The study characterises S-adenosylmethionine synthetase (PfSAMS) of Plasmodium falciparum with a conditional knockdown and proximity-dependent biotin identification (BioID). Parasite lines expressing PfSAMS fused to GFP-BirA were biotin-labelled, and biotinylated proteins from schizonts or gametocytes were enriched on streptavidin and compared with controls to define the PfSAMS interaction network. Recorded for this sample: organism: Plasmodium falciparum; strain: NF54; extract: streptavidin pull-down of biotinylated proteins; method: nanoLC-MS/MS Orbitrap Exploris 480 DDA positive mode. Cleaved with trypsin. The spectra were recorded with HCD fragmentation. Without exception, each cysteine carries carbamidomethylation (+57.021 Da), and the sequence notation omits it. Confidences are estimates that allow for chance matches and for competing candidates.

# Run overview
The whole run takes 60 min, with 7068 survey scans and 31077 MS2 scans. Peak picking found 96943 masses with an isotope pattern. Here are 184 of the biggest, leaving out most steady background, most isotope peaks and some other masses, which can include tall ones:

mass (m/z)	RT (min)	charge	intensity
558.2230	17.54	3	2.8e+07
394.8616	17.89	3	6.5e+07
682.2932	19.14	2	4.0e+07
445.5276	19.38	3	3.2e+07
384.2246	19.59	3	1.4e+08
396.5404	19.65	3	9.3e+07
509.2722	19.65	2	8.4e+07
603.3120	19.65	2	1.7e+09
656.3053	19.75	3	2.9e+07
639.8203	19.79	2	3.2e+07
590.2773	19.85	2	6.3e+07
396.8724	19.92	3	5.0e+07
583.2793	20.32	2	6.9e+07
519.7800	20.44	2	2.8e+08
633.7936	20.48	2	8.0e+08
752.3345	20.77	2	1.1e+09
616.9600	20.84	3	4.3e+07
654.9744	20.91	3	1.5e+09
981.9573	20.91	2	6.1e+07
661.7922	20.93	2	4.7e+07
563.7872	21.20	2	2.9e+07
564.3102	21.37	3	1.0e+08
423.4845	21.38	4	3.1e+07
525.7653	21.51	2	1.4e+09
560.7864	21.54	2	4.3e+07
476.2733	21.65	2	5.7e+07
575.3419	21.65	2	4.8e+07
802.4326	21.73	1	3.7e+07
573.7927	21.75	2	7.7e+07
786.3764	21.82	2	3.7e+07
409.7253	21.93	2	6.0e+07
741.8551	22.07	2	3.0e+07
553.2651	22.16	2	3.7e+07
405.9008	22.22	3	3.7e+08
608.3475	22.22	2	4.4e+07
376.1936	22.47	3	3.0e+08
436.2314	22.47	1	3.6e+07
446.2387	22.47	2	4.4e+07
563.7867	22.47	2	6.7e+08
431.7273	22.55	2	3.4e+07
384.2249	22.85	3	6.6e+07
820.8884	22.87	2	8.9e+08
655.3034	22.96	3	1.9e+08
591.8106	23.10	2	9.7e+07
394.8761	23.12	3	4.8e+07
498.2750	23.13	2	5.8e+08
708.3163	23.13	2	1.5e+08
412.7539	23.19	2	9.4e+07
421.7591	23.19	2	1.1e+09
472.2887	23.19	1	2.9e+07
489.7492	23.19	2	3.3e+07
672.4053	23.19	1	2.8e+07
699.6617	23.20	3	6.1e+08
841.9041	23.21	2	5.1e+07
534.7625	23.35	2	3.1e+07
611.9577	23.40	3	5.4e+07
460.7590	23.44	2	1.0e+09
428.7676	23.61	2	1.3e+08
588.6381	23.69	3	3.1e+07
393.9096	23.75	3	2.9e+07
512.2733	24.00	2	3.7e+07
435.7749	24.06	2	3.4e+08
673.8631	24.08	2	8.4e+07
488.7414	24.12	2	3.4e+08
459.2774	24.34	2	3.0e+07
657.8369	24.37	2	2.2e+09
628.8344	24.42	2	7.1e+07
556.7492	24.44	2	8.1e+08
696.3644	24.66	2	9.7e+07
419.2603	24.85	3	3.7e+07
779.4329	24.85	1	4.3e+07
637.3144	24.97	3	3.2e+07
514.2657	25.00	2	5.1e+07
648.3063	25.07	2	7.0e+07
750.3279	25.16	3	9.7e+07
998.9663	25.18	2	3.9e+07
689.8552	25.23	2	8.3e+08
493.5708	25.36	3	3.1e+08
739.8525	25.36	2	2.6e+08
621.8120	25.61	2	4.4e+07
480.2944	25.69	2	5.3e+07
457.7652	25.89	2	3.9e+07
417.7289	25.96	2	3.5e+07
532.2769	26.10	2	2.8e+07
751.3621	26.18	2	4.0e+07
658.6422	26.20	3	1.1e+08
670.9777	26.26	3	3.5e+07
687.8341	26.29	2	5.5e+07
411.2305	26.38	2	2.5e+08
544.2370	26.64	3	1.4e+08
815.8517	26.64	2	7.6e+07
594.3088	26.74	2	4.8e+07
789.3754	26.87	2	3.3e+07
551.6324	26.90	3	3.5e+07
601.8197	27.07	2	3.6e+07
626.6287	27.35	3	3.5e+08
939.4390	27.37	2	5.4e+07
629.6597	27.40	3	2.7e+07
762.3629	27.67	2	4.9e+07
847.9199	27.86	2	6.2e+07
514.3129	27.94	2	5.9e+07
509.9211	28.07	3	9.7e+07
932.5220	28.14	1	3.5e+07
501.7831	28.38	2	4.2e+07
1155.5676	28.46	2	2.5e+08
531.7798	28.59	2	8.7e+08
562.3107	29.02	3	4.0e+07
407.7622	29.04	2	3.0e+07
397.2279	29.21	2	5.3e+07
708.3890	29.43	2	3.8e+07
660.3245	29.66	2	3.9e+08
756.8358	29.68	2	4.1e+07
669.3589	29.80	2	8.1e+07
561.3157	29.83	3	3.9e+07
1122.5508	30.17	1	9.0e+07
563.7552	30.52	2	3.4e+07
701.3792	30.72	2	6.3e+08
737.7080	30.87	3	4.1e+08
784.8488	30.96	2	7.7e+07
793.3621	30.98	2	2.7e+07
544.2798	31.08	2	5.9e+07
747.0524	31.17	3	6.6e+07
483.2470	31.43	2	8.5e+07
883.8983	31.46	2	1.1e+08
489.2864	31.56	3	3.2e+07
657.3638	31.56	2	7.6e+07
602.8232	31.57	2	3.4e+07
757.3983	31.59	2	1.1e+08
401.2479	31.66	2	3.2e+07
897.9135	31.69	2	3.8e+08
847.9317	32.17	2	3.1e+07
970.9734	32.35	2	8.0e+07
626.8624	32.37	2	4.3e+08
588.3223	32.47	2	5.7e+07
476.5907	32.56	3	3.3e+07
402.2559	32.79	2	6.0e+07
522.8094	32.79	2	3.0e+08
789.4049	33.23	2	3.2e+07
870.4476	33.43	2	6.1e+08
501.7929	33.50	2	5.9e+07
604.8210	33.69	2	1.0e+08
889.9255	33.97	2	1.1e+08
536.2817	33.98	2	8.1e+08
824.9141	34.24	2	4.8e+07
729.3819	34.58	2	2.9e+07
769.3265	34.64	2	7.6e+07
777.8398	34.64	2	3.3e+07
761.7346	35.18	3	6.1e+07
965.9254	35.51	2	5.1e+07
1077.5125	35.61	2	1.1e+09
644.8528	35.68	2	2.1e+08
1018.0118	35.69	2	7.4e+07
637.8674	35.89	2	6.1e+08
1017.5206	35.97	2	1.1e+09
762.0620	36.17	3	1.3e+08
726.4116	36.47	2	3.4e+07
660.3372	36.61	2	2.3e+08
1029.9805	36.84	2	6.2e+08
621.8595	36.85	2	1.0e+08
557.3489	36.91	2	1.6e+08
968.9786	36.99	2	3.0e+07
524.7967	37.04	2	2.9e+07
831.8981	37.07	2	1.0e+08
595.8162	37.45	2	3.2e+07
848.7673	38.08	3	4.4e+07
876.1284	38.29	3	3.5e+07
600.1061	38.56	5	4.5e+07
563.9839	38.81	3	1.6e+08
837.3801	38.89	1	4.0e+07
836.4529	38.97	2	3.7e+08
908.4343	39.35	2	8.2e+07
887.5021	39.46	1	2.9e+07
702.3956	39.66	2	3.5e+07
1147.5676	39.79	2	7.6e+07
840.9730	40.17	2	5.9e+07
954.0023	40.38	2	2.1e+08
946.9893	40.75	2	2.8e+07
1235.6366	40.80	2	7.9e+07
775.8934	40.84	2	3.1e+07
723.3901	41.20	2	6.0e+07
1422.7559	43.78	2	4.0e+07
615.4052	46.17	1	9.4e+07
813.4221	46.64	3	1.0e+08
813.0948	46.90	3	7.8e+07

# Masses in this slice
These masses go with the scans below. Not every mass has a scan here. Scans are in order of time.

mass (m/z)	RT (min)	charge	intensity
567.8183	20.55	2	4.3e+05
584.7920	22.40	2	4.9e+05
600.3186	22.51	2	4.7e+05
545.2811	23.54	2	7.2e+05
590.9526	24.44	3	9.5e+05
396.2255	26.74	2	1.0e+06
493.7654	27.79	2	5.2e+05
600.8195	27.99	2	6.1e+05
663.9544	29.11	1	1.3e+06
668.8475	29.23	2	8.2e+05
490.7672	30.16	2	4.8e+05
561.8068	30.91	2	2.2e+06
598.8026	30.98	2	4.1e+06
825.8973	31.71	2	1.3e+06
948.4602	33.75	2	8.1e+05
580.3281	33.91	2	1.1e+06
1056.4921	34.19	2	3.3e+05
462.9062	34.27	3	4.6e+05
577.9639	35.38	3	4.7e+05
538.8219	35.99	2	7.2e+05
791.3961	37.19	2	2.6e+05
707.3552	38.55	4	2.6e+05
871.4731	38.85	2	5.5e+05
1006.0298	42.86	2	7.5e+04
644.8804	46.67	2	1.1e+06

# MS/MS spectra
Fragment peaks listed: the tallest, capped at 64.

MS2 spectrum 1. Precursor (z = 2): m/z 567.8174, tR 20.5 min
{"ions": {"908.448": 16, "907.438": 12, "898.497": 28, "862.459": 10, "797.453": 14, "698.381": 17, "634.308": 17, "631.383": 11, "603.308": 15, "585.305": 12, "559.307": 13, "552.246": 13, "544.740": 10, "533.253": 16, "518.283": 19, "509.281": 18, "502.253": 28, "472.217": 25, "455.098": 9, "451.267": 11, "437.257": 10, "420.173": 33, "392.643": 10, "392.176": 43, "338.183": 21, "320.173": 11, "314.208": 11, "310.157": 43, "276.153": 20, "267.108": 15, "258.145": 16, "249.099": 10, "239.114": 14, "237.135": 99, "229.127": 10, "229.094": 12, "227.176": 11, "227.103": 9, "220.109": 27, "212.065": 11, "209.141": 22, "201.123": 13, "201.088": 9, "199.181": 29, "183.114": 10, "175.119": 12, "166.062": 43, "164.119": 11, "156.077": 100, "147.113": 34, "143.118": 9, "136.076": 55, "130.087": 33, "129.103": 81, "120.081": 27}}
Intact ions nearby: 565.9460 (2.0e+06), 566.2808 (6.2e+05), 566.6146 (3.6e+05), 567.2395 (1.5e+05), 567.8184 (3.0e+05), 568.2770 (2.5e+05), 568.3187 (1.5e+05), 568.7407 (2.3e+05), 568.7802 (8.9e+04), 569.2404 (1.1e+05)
Top candidate: VHTVLISTQH - very strong, 99%
Matched peaks: 156.077 y_1 | 209.141 a_2 | 237.135 b_2 | 267.108 y_2-NH3 | 314.208 int. TVL | 320.173 b_3-H2O | 338.183 b_3 | 451.267 int. HTVL | 472.217 y_4 | 509.281 y_9-H2O²⁺ | 518.283 y_9²⁺ | 559.307 parent-NH3²⁺ | 585.305 y_5 | 698.381 y_6 | 797.453 y_7 | 898.497 y_8

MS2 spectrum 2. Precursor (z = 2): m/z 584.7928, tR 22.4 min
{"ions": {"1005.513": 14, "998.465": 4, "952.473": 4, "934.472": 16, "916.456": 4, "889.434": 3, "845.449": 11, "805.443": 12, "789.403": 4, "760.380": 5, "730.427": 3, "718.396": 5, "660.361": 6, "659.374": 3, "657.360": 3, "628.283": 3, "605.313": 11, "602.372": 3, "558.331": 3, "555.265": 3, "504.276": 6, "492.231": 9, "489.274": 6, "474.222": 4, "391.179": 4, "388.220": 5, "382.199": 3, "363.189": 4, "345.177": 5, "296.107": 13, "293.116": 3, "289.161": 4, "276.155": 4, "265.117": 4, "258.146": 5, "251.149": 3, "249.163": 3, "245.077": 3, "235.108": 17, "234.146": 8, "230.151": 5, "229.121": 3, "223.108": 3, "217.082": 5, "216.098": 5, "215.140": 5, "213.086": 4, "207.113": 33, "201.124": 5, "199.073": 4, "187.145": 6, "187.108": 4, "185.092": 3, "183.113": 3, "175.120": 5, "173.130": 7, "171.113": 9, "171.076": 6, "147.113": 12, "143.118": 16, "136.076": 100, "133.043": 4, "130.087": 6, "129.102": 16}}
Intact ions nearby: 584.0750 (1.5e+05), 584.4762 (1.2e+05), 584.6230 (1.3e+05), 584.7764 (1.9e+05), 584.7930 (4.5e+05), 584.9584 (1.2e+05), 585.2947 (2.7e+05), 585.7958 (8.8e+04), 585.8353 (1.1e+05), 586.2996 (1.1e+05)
Top candidate: YAESLIEESK - very strong, 99%
Matched peaks: 129.102 y_1-H2O | 130.087 y_1-NH3 | 136.076 imm. Y | 147.113 y_1 | 173.130 int. SL-CO | 183.113 int. SL-H2O | 199.073 int. ES-H2O | 201.124 int. SL | 207.113 a_2 | 217.082 int. ES | 234.146 y_2 | 235.108 b_2 | 345.177 y_3-H2O | 363.189 y_3 | 474.222 y_4-H2O | 492.231 y_4 | 605.313 y_5 | 718.396 y_6 | 916.456 y_8-H2O | 934.472 y_8 | 1005.513 y_9

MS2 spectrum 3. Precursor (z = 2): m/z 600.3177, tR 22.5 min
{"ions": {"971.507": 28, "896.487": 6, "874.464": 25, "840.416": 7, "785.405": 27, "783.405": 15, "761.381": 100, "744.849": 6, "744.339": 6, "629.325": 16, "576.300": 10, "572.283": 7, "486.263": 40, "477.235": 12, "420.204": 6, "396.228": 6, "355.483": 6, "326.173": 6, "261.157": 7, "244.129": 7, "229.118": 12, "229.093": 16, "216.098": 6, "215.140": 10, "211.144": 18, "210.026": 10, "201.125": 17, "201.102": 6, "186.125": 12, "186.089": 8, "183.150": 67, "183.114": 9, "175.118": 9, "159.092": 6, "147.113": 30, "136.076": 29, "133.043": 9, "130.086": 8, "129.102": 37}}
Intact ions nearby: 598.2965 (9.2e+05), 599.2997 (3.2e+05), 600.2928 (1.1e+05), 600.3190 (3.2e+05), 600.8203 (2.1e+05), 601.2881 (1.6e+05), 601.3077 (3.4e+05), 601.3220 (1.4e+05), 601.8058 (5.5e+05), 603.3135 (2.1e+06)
Top candidate: LDPIGQVNTDK - very strong, 99%
Matched peaks: 129.102 y_1-H2O | 130.086 y_1-NH3 | 147.113 y_1 | 183.150 int. PI-CO | 186.089 int. GQ | 201.125 a_2 | 211.144 int. PI | 216.098 int. NT | 229.118 b_2 | 244.129 y_2-H2O | 326.173 b_3 | 396.228 int. PIGQ | 477.235 y_4 | 486.263 y_9²⁺ | 576.300 y_5 | 761.381 y_7 | 874.464 y_8

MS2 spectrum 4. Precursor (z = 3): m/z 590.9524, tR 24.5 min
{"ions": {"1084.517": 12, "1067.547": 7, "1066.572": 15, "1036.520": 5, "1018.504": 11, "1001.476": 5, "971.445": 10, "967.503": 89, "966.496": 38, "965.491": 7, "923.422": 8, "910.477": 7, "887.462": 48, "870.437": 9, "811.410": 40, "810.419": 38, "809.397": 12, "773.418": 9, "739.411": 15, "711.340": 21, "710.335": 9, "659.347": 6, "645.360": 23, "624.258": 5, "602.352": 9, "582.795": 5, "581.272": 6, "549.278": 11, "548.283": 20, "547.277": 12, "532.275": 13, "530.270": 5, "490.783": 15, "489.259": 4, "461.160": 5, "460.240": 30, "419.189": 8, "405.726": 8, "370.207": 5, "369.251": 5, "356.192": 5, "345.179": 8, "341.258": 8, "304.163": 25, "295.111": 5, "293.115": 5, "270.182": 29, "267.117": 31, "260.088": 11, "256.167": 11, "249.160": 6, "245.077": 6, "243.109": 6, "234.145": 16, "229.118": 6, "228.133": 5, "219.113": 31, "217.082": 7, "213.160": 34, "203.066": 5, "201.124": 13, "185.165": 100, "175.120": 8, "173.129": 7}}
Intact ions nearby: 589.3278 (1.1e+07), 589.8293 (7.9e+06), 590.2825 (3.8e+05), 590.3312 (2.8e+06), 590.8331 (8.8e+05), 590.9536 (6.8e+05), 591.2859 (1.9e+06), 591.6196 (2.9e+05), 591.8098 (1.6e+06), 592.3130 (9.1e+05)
Top candidate: IDEDTIIDEHEINSK - strong, 90%
Matched peaks: 201.124 a_2 | 229.118 b_2 | 234.145 y_2 | 710.335 y_6-NH3 | 971.445 y_8 | 1084.517 y_9

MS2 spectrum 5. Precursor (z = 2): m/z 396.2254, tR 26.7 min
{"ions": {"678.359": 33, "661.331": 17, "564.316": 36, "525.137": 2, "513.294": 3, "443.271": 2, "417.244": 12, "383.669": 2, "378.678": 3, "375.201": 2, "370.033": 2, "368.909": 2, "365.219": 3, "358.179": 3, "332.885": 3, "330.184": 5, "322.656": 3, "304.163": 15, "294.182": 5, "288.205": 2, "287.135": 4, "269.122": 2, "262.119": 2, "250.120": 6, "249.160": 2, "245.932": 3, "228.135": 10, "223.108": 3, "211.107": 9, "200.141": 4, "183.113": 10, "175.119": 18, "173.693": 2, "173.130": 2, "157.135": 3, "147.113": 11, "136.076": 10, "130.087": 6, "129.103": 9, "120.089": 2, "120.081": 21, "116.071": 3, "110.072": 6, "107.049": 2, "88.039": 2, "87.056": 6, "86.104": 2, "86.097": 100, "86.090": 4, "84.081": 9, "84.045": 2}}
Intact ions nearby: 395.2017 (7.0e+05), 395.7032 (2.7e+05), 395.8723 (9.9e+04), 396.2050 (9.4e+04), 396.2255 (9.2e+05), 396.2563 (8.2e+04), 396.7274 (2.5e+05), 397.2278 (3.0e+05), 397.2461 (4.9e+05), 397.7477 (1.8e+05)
Top candidate: no peptide assigned

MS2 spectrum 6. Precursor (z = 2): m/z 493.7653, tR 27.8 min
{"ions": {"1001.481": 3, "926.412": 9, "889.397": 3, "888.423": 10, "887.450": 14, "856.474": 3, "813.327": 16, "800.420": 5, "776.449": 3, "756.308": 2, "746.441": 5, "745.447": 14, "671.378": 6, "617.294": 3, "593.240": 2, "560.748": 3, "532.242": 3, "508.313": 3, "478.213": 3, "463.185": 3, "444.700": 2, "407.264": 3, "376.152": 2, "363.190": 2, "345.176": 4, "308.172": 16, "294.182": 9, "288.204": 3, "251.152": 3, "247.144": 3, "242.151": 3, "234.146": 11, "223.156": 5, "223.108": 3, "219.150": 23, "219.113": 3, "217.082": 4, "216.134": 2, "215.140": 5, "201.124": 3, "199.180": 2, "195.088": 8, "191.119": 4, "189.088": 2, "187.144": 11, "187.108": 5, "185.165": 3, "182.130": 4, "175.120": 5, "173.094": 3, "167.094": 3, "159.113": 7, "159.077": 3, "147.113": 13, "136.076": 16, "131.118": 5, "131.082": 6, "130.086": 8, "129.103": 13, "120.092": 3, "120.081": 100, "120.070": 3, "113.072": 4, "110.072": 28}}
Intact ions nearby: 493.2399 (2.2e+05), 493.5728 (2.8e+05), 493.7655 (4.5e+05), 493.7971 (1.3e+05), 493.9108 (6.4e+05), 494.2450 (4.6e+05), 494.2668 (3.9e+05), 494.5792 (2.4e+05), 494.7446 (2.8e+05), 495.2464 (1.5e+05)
Top candidate: VSEYTLFK - very strong, 99%
Matched peaks: 120.081 imm. F | 129.103 y_1-H2O | 130.086 y_1-NH3 | 136.076 imm. Y | 147.113 y_1 | 159.113 a_2 | 187.108 b_2 | 294.182 y_2 | 407.264 y_3 | 508.313 y_4 | 671.378 y_5 | 800.420 y_6 | 887.450 y_7

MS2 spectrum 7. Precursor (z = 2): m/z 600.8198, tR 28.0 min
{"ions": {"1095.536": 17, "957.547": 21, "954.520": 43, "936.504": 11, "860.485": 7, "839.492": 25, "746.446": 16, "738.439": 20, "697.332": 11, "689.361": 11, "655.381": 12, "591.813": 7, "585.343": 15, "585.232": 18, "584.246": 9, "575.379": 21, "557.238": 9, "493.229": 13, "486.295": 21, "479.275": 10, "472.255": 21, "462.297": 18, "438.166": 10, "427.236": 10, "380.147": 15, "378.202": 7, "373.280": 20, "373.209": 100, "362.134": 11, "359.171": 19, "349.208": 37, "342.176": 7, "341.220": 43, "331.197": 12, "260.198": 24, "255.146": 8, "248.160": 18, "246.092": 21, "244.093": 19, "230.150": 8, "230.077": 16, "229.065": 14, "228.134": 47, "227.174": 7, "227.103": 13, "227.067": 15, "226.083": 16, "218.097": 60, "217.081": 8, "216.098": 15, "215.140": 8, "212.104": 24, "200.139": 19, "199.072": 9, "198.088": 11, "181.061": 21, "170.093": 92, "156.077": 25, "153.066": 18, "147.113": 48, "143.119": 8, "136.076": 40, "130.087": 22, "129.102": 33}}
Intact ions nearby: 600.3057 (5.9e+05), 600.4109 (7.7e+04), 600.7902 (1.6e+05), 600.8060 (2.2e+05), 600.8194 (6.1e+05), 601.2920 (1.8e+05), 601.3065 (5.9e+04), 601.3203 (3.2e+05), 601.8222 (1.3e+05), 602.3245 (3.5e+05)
Top candidate: QDPNFIIPEK - very strong, 99%
Matched peaks: 129.102 y_1-H2O | 130.087 y_1-NH3 | 147.113 y_1 | 216.098 a_2 | 226.083 b_2-H2O | 227.067 b_2-NH3 | 244.093 b_2 | 359.171 int. PNF | 373.209 y_3 | 438.166 b_4-NH3 | 472.255 int. PNFI | 479.275 y_8²⁺ | 486.295 y_4 | 584.246 b_5-H2O | 585.232 b_5-NH3 | 585.343 int. PNFII | 591.813 parent-H2O²⁺ | 697.332 b_6-H2O | 746.446 y_6 | 860.485 y_7 | 957.547 y_8
Further peaks fit a co-eluting peptide: NMDTYLLTTK (2+, m/z 600.31): 246.092 b_2 | 248.160 y_2 | 349.208 y_3 | 462.297 y_4 | 575.379 y_5 | 738.439 y_6 | 839.492 y_7 | 954.520 y_8

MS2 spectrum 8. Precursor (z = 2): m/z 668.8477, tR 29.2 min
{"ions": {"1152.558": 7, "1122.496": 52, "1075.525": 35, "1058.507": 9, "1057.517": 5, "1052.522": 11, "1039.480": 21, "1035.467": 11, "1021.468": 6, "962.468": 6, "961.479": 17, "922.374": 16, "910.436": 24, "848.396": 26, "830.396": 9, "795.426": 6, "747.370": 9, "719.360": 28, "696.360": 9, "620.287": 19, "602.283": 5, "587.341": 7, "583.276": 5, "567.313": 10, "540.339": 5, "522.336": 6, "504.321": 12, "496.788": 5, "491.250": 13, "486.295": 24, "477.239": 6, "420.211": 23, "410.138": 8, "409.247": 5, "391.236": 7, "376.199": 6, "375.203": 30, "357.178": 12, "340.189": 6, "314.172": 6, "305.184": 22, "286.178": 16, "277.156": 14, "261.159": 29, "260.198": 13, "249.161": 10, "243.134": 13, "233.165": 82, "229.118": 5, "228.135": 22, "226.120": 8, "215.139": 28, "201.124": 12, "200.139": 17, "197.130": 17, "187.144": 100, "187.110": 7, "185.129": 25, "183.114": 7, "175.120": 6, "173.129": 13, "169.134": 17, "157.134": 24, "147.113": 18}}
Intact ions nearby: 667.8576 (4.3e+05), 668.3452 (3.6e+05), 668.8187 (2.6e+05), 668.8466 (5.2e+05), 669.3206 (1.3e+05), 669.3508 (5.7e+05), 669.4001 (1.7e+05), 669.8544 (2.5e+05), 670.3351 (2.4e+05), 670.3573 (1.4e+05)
Top candidate: LAIEYCTPEIK - very strong, 99%
Matched peaks: 147.113 y_1 | 157.134 a_2 | 185.129 b_2 | 260.198 y_2 | 409.247 b_4-H2O | 486.295 y_4 | 587.341 y_5 | 747.370 y_6 | 910.436 y_7 | 1021.468 y_8-H2O | 1039.480 y_8 | 1152.558 y_9

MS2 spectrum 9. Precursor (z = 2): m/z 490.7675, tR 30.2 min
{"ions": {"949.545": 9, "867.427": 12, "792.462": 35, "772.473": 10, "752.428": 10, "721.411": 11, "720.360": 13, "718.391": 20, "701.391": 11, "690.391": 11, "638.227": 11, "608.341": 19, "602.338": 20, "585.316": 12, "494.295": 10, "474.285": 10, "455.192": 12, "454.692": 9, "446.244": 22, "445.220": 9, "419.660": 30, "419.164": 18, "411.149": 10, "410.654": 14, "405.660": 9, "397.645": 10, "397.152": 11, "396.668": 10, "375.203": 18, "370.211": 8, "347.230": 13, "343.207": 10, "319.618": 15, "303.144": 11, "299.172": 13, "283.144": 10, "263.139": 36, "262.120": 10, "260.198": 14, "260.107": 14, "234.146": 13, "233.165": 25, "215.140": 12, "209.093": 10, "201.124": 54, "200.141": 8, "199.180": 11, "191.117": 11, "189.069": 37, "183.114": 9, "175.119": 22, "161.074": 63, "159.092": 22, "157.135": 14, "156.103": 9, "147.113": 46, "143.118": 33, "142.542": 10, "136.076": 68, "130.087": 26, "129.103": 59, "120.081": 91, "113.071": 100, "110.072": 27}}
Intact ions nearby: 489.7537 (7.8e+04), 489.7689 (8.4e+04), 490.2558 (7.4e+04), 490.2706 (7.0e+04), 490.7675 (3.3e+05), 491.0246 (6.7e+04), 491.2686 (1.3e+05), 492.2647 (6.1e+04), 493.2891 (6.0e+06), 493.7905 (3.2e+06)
Top candidate: GMAINFISK - very strong, 99%
Matched peaks: 120.081 imm. F | 129.103 y_1-H2O | 130.087 y_1-NH3 | 147.113 y_1 | 161.074 a_2 | 189.069 b_2 | 234.146 y_2 | 260.107 b_3 | 299.172 int. AIN | 347.230 y_3 | 375.203 int. INF | 446.244 int. AINF | 494.295 y_4 | 608.341 y_5 | 792.462 y_7

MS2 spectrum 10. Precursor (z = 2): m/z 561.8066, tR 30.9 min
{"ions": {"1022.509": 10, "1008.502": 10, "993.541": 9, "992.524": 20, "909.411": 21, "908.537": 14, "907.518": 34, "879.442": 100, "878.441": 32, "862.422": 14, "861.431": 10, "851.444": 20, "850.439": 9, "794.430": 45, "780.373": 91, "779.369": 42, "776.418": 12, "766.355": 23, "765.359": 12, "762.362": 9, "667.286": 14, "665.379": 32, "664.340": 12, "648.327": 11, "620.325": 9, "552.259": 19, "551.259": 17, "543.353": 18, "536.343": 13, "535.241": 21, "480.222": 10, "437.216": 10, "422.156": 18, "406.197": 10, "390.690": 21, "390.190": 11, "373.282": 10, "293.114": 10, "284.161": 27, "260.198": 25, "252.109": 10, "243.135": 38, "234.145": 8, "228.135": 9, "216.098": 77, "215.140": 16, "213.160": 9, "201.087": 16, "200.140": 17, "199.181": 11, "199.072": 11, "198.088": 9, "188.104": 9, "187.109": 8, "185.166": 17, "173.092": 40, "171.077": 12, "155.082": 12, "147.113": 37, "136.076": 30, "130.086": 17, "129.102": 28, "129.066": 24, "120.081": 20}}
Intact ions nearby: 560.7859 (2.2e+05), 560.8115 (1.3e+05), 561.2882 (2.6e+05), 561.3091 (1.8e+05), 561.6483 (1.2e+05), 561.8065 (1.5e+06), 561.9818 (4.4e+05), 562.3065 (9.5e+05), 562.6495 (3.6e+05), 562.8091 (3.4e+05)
Top candidate: TNIEEYLIK - very strong, 99%
Matched peaks: 129.102 y_1-H2O | 130.086 y_1-NH3 | 136.076 imm. Y | 147.113 y_1 | 188.104 a_2 | 198.088 b_2-H2O | 199.072 b_2-NH3 | 216.098 b_2 | 260.198 y_2 | 373.282 y_3 | 406.197 int. EYL | 422.156 int. EEY | 535.241 int. IEEY | 536.343 y_4 | 776.418 y_6-H2O | 794.430 y_6 | 907.518 y_7

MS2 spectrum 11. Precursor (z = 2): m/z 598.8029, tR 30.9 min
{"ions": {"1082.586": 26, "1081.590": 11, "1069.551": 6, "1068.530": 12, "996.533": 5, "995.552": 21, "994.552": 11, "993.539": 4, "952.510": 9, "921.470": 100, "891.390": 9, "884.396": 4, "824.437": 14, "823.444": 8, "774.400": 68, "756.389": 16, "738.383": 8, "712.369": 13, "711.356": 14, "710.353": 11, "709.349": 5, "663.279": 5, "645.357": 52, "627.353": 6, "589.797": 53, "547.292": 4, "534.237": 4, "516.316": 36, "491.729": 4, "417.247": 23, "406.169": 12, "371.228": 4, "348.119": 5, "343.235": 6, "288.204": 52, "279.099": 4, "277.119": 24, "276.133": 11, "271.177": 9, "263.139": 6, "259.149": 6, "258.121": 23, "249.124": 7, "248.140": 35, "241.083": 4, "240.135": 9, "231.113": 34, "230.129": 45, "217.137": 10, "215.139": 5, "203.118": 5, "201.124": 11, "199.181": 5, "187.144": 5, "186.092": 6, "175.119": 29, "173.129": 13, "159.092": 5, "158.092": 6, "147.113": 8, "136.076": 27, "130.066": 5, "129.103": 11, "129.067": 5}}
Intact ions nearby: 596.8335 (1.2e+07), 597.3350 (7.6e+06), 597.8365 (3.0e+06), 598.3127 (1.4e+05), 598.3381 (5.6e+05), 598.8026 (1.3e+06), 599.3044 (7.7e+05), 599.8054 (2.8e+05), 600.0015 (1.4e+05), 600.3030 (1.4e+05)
Top candidate: QFFEEVEIR - very strong, 99%
Matched peaks: 158.092 y_1-NH3 | 175.119 y_1 | 248.140 a_2 | 249.124 int. FE-CO | 258.121 b_2-H2O | 271.177 y_2-NH3 | 276.133 b_2 | 277.119 int. FE | 288.204 y_2 | 417.247 y_3 | 516.316 y_4 | 534.237 b_4-H2O | 589.797 parent-H2O²⁺ | 627.353 y_5-H2O | 645.357 y_5 | 663.279 b_5-H2O | 756.389 y_6-H2O | 774.400 y_6 | 891.390 b_7-H2O | 921.470 y_7 | 1068.530 y_8

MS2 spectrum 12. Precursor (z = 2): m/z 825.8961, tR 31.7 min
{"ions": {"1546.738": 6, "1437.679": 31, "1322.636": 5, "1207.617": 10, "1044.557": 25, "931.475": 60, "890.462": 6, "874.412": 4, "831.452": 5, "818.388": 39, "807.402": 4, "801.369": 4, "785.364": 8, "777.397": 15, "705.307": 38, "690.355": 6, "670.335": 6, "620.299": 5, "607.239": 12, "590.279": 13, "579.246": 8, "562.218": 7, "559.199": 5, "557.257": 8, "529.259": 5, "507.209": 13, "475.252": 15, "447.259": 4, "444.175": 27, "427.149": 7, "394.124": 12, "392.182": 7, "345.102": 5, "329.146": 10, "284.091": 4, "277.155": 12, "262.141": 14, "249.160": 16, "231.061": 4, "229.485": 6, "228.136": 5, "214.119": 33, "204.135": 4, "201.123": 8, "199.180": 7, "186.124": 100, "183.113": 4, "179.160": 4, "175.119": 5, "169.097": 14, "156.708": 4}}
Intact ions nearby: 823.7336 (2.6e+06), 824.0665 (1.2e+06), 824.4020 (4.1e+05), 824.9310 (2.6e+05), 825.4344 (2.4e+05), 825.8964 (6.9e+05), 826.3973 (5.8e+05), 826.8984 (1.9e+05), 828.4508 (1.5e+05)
Top candidate: NVDDYILIDDNVDK - very strong, 99%
Matched peaks: 186.124 a_2 | 214.119 b_2 | 231.061 int. DD | 249.160 int. YI-CO | 262.141 y_2 | 277.155 int. YI | 329.146 b_3 | 345.102 int. DDN | 392.182 int. DYI | 394.124 int. DDY | 427.149 b_4-NH3 | 444.175 b_4 | 475.252 y_4 | 507.209 int. DDYI | 579.246 a_5 | 590.279 y_5 | 607.239 b_5 | 705.307 y_6 | 801.369 y_7-NH3 | 818.388 y_7 | 931.475 y_8 | 1044.557 y_9 | 1207.617 y_10 | 1437.679 y_12

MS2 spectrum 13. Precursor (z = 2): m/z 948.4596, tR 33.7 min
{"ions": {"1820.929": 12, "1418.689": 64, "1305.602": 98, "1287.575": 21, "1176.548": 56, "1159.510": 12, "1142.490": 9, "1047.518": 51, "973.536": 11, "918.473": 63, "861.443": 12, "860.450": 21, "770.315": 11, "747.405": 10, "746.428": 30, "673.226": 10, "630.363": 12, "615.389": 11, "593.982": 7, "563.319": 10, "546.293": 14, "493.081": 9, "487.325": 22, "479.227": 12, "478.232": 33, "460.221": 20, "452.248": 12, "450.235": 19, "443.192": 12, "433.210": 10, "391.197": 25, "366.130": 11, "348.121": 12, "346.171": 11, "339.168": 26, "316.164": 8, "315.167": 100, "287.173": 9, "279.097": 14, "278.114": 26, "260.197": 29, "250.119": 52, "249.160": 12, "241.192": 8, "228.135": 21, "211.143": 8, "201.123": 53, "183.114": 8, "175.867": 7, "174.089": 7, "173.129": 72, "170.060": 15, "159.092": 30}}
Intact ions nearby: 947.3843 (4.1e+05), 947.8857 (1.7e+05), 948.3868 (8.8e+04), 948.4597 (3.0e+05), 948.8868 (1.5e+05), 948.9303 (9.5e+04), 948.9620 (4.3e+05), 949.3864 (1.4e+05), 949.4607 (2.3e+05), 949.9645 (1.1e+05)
Top candidate: SLNYLEEEGDMQNIIK - very strong, 99%
Matched peaks: 173.129 a_2 | 183.114 b_2-H2O | 201.123 b_2 | 228.135 int. LN | 250.119 int. NY-CO | 260.197 y_2 | 278.114 int. NY | 287.173 a_3 | 315.167 b_3 | 391.197 int. LNY | 450.235 a_4 | 460.221 b_4-H2O | 478.232 b_4 | 487.325 y_4 | 615.389 y_5 | 746.428 y_6 | 861.443 y_7 | 918.473 y_8 | 1047.518 y_9 | 1176.548 y_10 | 1305.602 y_11 | 1418.689 y_12

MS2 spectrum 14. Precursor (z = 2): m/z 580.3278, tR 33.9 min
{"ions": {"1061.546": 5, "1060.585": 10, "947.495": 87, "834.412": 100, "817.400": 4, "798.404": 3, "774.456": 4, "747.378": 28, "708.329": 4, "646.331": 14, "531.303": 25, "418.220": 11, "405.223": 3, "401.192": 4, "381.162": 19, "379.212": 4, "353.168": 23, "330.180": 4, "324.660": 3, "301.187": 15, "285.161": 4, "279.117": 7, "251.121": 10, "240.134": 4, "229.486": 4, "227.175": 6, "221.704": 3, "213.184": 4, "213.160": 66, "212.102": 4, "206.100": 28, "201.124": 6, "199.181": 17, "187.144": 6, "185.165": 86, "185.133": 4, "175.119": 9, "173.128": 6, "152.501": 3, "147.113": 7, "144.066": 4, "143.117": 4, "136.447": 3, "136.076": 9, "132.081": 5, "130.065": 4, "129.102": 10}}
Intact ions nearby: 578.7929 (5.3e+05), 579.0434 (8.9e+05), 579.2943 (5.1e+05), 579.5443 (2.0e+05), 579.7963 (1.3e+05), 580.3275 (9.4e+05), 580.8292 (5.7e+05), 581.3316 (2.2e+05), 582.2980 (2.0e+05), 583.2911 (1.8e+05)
Top candidate: VLISTDIWGR - very strong, 99%
Matched peaks: 173.128 int. IS-CO | 175.119 y_1 | 185.165 a_2 | 199.181 int. LI-CO | 201.124 int. IS | 213.160 b_2 | 227.175 int. LI | 401.192 y_3-NH3 | 418.220 y_3 | 531.303 y_4 | 646.331 y_5 | 747.378 y_6 | 834.412 y_7 | 947.495 y_8 | 1060.585 y_9

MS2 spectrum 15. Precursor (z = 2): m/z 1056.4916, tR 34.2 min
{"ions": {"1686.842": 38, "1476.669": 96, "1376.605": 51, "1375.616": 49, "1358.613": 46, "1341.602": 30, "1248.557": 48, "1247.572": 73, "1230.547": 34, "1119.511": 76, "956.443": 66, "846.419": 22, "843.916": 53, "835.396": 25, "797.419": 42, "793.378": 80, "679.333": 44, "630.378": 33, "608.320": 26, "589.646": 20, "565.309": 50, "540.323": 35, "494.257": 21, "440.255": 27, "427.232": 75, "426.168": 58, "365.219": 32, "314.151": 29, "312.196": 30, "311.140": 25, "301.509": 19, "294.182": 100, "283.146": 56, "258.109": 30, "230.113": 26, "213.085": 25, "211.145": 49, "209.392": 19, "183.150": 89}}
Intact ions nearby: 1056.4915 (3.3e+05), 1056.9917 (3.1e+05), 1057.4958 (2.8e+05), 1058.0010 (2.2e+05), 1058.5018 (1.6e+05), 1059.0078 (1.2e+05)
Top candidate: YFDPLTQQYYNNAEAFK - very strong, 99%
Matched peaks: 183.150 int. PL-CO | 211.145 int. PL | 213.085 int. DP | 230.113 int. TQ | 283.146 a_2 | 294.182 y_2 | 311.140 b_2 | 365.219 y_3 | 426.168 b_3 | 494.257 y_4 | 565.309 y_5 | 679.333 y_6 | 793.378 y_7 | 835.396 y_14-NH3²⁺ | 843.916 y_14²⁺ | 956.443 y_8 | 1119.511 y_9 | 1230.547 y_10-NH3 | 1247.572 y_10 | 1358.613 y_11-NH3 | 1375.616 y_11 | 1476.669 y_12 | 1686.842 y_14

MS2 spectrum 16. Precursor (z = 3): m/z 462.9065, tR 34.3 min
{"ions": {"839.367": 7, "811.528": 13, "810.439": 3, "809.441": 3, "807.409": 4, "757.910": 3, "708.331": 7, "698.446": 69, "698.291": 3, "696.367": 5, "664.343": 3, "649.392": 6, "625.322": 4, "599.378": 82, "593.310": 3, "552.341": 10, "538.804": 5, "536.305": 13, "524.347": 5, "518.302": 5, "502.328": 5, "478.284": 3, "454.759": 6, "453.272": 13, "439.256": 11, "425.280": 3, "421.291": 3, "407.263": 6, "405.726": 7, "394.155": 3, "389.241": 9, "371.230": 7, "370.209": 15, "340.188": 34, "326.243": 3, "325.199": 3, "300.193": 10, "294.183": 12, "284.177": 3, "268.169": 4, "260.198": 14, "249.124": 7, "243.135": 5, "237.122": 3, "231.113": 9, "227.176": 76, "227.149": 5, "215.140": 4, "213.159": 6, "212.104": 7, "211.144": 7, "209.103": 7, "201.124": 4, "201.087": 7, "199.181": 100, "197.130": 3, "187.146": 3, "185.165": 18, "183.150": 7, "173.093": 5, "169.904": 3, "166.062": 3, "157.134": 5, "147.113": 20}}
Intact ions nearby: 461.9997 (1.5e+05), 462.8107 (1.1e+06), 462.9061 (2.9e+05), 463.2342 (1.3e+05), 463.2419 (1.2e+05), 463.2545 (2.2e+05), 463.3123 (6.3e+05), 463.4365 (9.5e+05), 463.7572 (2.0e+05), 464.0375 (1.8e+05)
Top candidate: YM[Oxidation]NIAEIEFLK - moderate, 75%
Matched peaks: 147.113 y_1 | 260.198 y_2 | 325.199 y_5²⁺ | 407.263 y_3 | 518.302 y_4-H2O | 536.305 y_4 | 538.804 y_9²⁺ | 649.392 y_5

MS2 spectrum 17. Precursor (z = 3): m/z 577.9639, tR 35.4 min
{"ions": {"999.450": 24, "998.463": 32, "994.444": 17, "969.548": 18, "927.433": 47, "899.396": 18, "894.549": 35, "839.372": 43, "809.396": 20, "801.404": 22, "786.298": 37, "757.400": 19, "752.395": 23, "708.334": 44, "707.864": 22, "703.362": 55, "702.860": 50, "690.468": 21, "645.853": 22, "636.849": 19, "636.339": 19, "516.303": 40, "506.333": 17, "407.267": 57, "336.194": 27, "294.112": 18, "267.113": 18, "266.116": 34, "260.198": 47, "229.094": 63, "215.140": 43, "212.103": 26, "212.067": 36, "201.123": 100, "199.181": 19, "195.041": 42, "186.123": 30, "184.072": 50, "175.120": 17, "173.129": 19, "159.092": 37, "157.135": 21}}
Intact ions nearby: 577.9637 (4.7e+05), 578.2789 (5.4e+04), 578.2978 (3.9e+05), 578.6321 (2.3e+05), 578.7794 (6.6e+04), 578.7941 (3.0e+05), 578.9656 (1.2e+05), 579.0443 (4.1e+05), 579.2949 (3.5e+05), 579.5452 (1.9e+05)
Top candidate: NNVDEEHGFALVFIK - very strong, 99%
Matched peaks: 212.067 b_2-NH3 | 229.094 b_2 | 260.198 y_2 | 407.267 y_3 | 506.333 y_4 | 516.303 y_9²⁺ | 636.339 y_11-H2O²⁺ | 690.468 y_6 | 702.860 y_12²⁺ | 703.362 y_12²⁺ 13C | 752.395 y_13²⁺ | 894.549 y_8

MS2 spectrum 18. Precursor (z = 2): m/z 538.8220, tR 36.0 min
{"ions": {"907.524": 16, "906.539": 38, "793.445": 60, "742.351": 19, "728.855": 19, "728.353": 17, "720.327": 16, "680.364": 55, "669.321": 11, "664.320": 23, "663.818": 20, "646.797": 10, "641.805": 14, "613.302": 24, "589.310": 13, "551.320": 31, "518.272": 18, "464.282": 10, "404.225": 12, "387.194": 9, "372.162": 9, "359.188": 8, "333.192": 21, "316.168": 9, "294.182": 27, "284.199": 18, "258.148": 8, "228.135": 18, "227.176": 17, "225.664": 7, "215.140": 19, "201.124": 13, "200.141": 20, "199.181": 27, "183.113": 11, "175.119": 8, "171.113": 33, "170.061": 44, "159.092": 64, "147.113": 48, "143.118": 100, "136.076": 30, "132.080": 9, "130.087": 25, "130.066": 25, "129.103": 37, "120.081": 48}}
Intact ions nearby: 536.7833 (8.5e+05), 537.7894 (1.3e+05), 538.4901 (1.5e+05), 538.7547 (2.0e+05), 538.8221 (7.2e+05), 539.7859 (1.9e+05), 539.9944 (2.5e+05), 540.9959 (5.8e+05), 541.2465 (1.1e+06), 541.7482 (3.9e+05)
Top candidate: GILLESGIFK - very strong, 99%
Matched peaks: 120.081 imm. F | 129.103 y_1-H2O | 130.087 y_1-NH3 | 143.118 a_2 | 147.113 y_1 | 171.113 b_2 | 199.181 int. IL-CO | 227.176 int. IL | 284.199 b_3 | 294.182 y_2 | 464.282 y_4 | 551.320 y_5 | 680.364 y_6 | 793.445 y_7 | 906.539 y_8

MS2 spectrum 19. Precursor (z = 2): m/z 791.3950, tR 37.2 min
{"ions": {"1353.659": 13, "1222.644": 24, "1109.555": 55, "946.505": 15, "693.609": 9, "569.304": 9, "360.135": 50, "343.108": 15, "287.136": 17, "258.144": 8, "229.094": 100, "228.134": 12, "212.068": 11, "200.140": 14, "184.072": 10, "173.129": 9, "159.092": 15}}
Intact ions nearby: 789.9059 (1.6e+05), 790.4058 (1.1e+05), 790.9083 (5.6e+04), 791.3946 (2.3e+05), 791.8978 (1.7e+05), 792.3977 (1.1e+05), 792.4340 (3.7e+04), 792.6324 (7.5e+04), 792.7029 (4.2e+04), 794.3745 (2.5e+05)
Top candidate: NNMLYNDMNVLLK - strong, 90%
Matched peaks: 212.068 b_2-NH3 | 229.094 b_2 | 343.108 b_3-NH3 | 360.135 b_3 | 946.505 y_8 | 1109.555 y_9 | 1222.644 y_10

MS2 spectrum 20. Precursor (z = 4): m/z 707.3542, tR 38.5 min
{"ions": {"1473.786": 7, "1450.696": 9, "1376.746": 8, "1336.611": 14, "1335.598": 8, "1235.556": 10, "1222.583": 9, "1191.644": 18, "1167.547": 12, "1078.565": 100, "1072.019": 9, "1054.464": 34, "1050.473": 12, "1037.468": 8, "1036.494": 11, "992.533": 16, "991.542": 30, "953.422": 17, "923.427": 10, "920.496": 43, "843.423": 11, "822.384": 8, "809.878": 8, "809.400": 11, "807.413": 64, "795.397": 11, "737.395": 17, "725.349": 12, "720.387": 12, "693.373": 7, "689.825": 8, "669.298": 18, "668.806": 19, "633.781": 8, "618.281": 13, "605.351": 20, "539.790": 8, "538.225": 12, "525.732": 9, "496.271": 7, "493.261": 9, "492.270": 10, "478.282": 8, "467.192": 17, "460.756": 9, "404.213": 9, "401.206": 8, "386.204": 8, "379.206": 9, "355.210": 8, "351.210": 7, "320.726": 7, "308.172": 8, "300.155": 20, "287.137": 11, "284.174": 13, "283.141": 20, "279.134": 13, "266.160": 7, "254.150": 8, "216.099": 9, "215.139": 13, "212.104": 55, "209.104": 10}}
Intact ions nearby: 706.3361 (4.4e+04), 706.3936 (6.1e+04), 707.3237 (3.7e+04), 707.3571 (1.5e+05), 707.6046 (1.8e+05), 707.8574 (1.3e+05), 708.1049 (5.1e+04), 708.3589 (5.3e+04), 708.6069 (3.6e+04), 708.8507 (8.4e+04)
Top candidate: not identified

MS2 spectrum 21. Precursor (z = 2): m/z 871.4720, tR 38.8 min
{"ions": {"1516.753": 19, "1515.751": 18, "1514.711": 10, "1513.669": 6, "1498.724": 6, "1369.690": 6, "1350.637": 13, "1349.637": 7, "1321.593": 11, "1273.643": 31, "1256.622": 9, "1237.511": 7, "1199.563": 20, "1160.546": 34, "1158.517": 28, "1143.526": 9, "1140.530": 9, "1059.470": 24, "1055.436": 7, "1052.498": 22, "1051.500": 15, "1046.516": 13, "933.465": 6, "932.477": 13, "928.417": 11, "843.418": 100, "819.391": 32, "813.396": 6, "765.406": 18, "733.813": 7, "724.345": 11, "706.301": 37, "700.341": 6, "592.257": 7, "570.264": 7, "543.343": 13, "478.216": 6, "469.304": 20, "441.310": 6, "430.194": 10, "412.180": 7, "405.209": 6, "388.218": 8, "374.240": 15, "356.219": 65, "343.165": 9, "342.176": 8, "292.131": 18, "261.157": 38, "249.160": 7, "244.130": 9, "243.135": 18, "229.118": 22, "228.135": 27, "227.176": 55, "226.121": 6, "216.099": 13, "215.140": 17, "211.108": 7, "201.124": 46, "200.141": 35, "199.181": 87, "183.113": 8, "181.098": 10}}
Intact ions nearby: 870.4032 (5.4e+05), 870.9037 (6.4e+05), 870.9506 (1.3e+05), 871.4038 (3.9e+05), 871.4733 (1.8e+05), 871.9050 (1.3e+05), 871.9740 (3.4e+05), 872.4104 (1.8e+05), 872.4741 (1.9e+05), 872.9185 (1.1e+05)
Top candidate: IIEILNNIINNSEDK - very strong, 99%
Matched peaks: 199.181 a_2 | 227.176 b_2 | 244.130 y_2-H2O | 342.176 int. LNN | 356.219 b_3 | 441.310 a_4 | 469.304 b_4 | 478.216 y_4 | 592.257 y_5 | 706.301 y_6 | 819.391 y_7 | 932.477 y_8 | 1046.516 y_9 | 1143.526 y_10-NH3 | 1160.546 y_10 | 1256.622 y_11-NH3 | 1273.643 y_11 | 1369.690 y_12-NH3

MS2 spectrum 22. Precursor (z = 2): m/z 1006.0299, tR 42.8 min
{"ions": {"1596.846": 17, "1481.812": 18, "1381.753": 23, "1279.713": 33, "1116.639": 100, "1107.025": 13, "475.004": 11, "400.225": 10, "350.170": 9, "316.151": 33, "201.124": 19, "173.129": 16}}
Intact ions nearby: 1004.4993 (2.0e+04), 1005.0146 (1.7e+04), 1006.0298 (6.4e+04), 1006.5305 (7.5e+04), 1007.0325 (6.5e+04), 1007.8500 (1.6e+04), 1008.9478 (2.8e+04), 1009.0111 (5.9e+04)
Top candidate: SLDVDTTYPYLINEVLR - strong, 90%
Matched peaks: 173.129 a_2 | 201.124 b_2 | 316.151 b_3 | 1116.639 y_9 | 1279.713 y_10 | 1481.812 y_12 | 1596.846 y_13

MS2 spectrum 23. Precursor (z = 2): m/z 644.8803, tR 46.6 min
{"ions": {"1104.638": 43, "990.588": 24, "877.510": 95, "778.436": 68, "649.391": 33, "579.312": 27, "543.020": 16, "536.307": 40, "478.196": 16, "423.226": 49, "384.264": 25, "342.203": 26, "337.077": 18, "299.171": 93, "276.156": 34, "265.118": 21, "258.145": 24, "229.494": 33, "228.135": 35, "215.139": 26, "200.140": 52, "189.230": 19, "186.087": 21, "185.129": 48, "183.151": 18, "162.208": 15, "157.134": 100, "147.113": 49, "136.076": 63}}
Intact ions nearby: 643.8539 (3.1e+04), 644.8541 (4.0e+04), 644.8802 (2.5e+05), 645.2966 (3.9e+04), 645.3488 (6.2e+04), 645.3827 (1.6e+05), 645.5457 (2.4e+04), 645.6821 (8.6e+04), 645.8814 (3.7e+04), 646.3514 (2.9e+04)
Top candidate: LANLVELLFEK - very strong, 99%
Matched peaks: 147.113 y_1 | 157.134 a_2 | 185.129 b_2 | 186.087 int. AN | 200.140 int. NL-CO | 228.135 int. NL | 258.145 y_2-H2O | 276.156 y_2 | 299.171 b_3 | 342.203 int. LVE | 423.226 y_3 | 536.307 y_4 | 649.391 y_5 | 778.436 y_6 | 877.510 y_7 | 990.588 y_8 | 1104.638 y_9

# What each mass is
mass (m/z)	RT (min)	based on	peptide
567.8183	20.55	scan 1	VHTVLISTQH
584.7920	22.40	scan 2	YAESLIEESK
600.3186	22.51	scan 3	LDPIGQVNTDK
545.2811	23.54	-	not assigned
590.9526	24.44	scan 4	IDEDTIIDEHEINSK
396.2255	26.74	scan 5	not assigned
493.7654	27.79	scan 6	VSEYTLFK
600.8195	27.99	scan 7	QDPNFIIPEK
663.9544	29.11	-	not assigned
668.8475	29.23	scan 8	LAIEYCTPEIK
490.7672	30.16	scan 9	GMAINFISK
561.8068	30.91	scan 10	TNIEEYLIK
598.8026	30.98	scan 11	QFFEEVEIR
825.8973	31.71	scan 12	NVDDYILIDDNVDK
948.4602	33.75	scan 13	SLNYLEEEGDMQNIIK
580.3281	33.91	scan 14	VLISTDIWGR
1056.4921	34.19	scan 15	YFDPLTQQYYNNAEAFK
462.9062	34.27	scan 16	YM[Oxidation]NIAEIEFLK (uncertain)
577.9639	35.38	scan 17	NNVDEEHGFALVFIK
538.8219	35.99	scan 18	GILLESGIFK
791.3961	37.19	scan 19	NNMLYNDMNVLLK
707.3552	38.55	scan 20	not assigned
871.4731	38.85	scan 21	IIEILNNIINNSEDK
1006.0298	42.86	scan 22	SLDVDTTYPYLINEVLR
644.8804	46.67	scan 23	LANLVELLFEK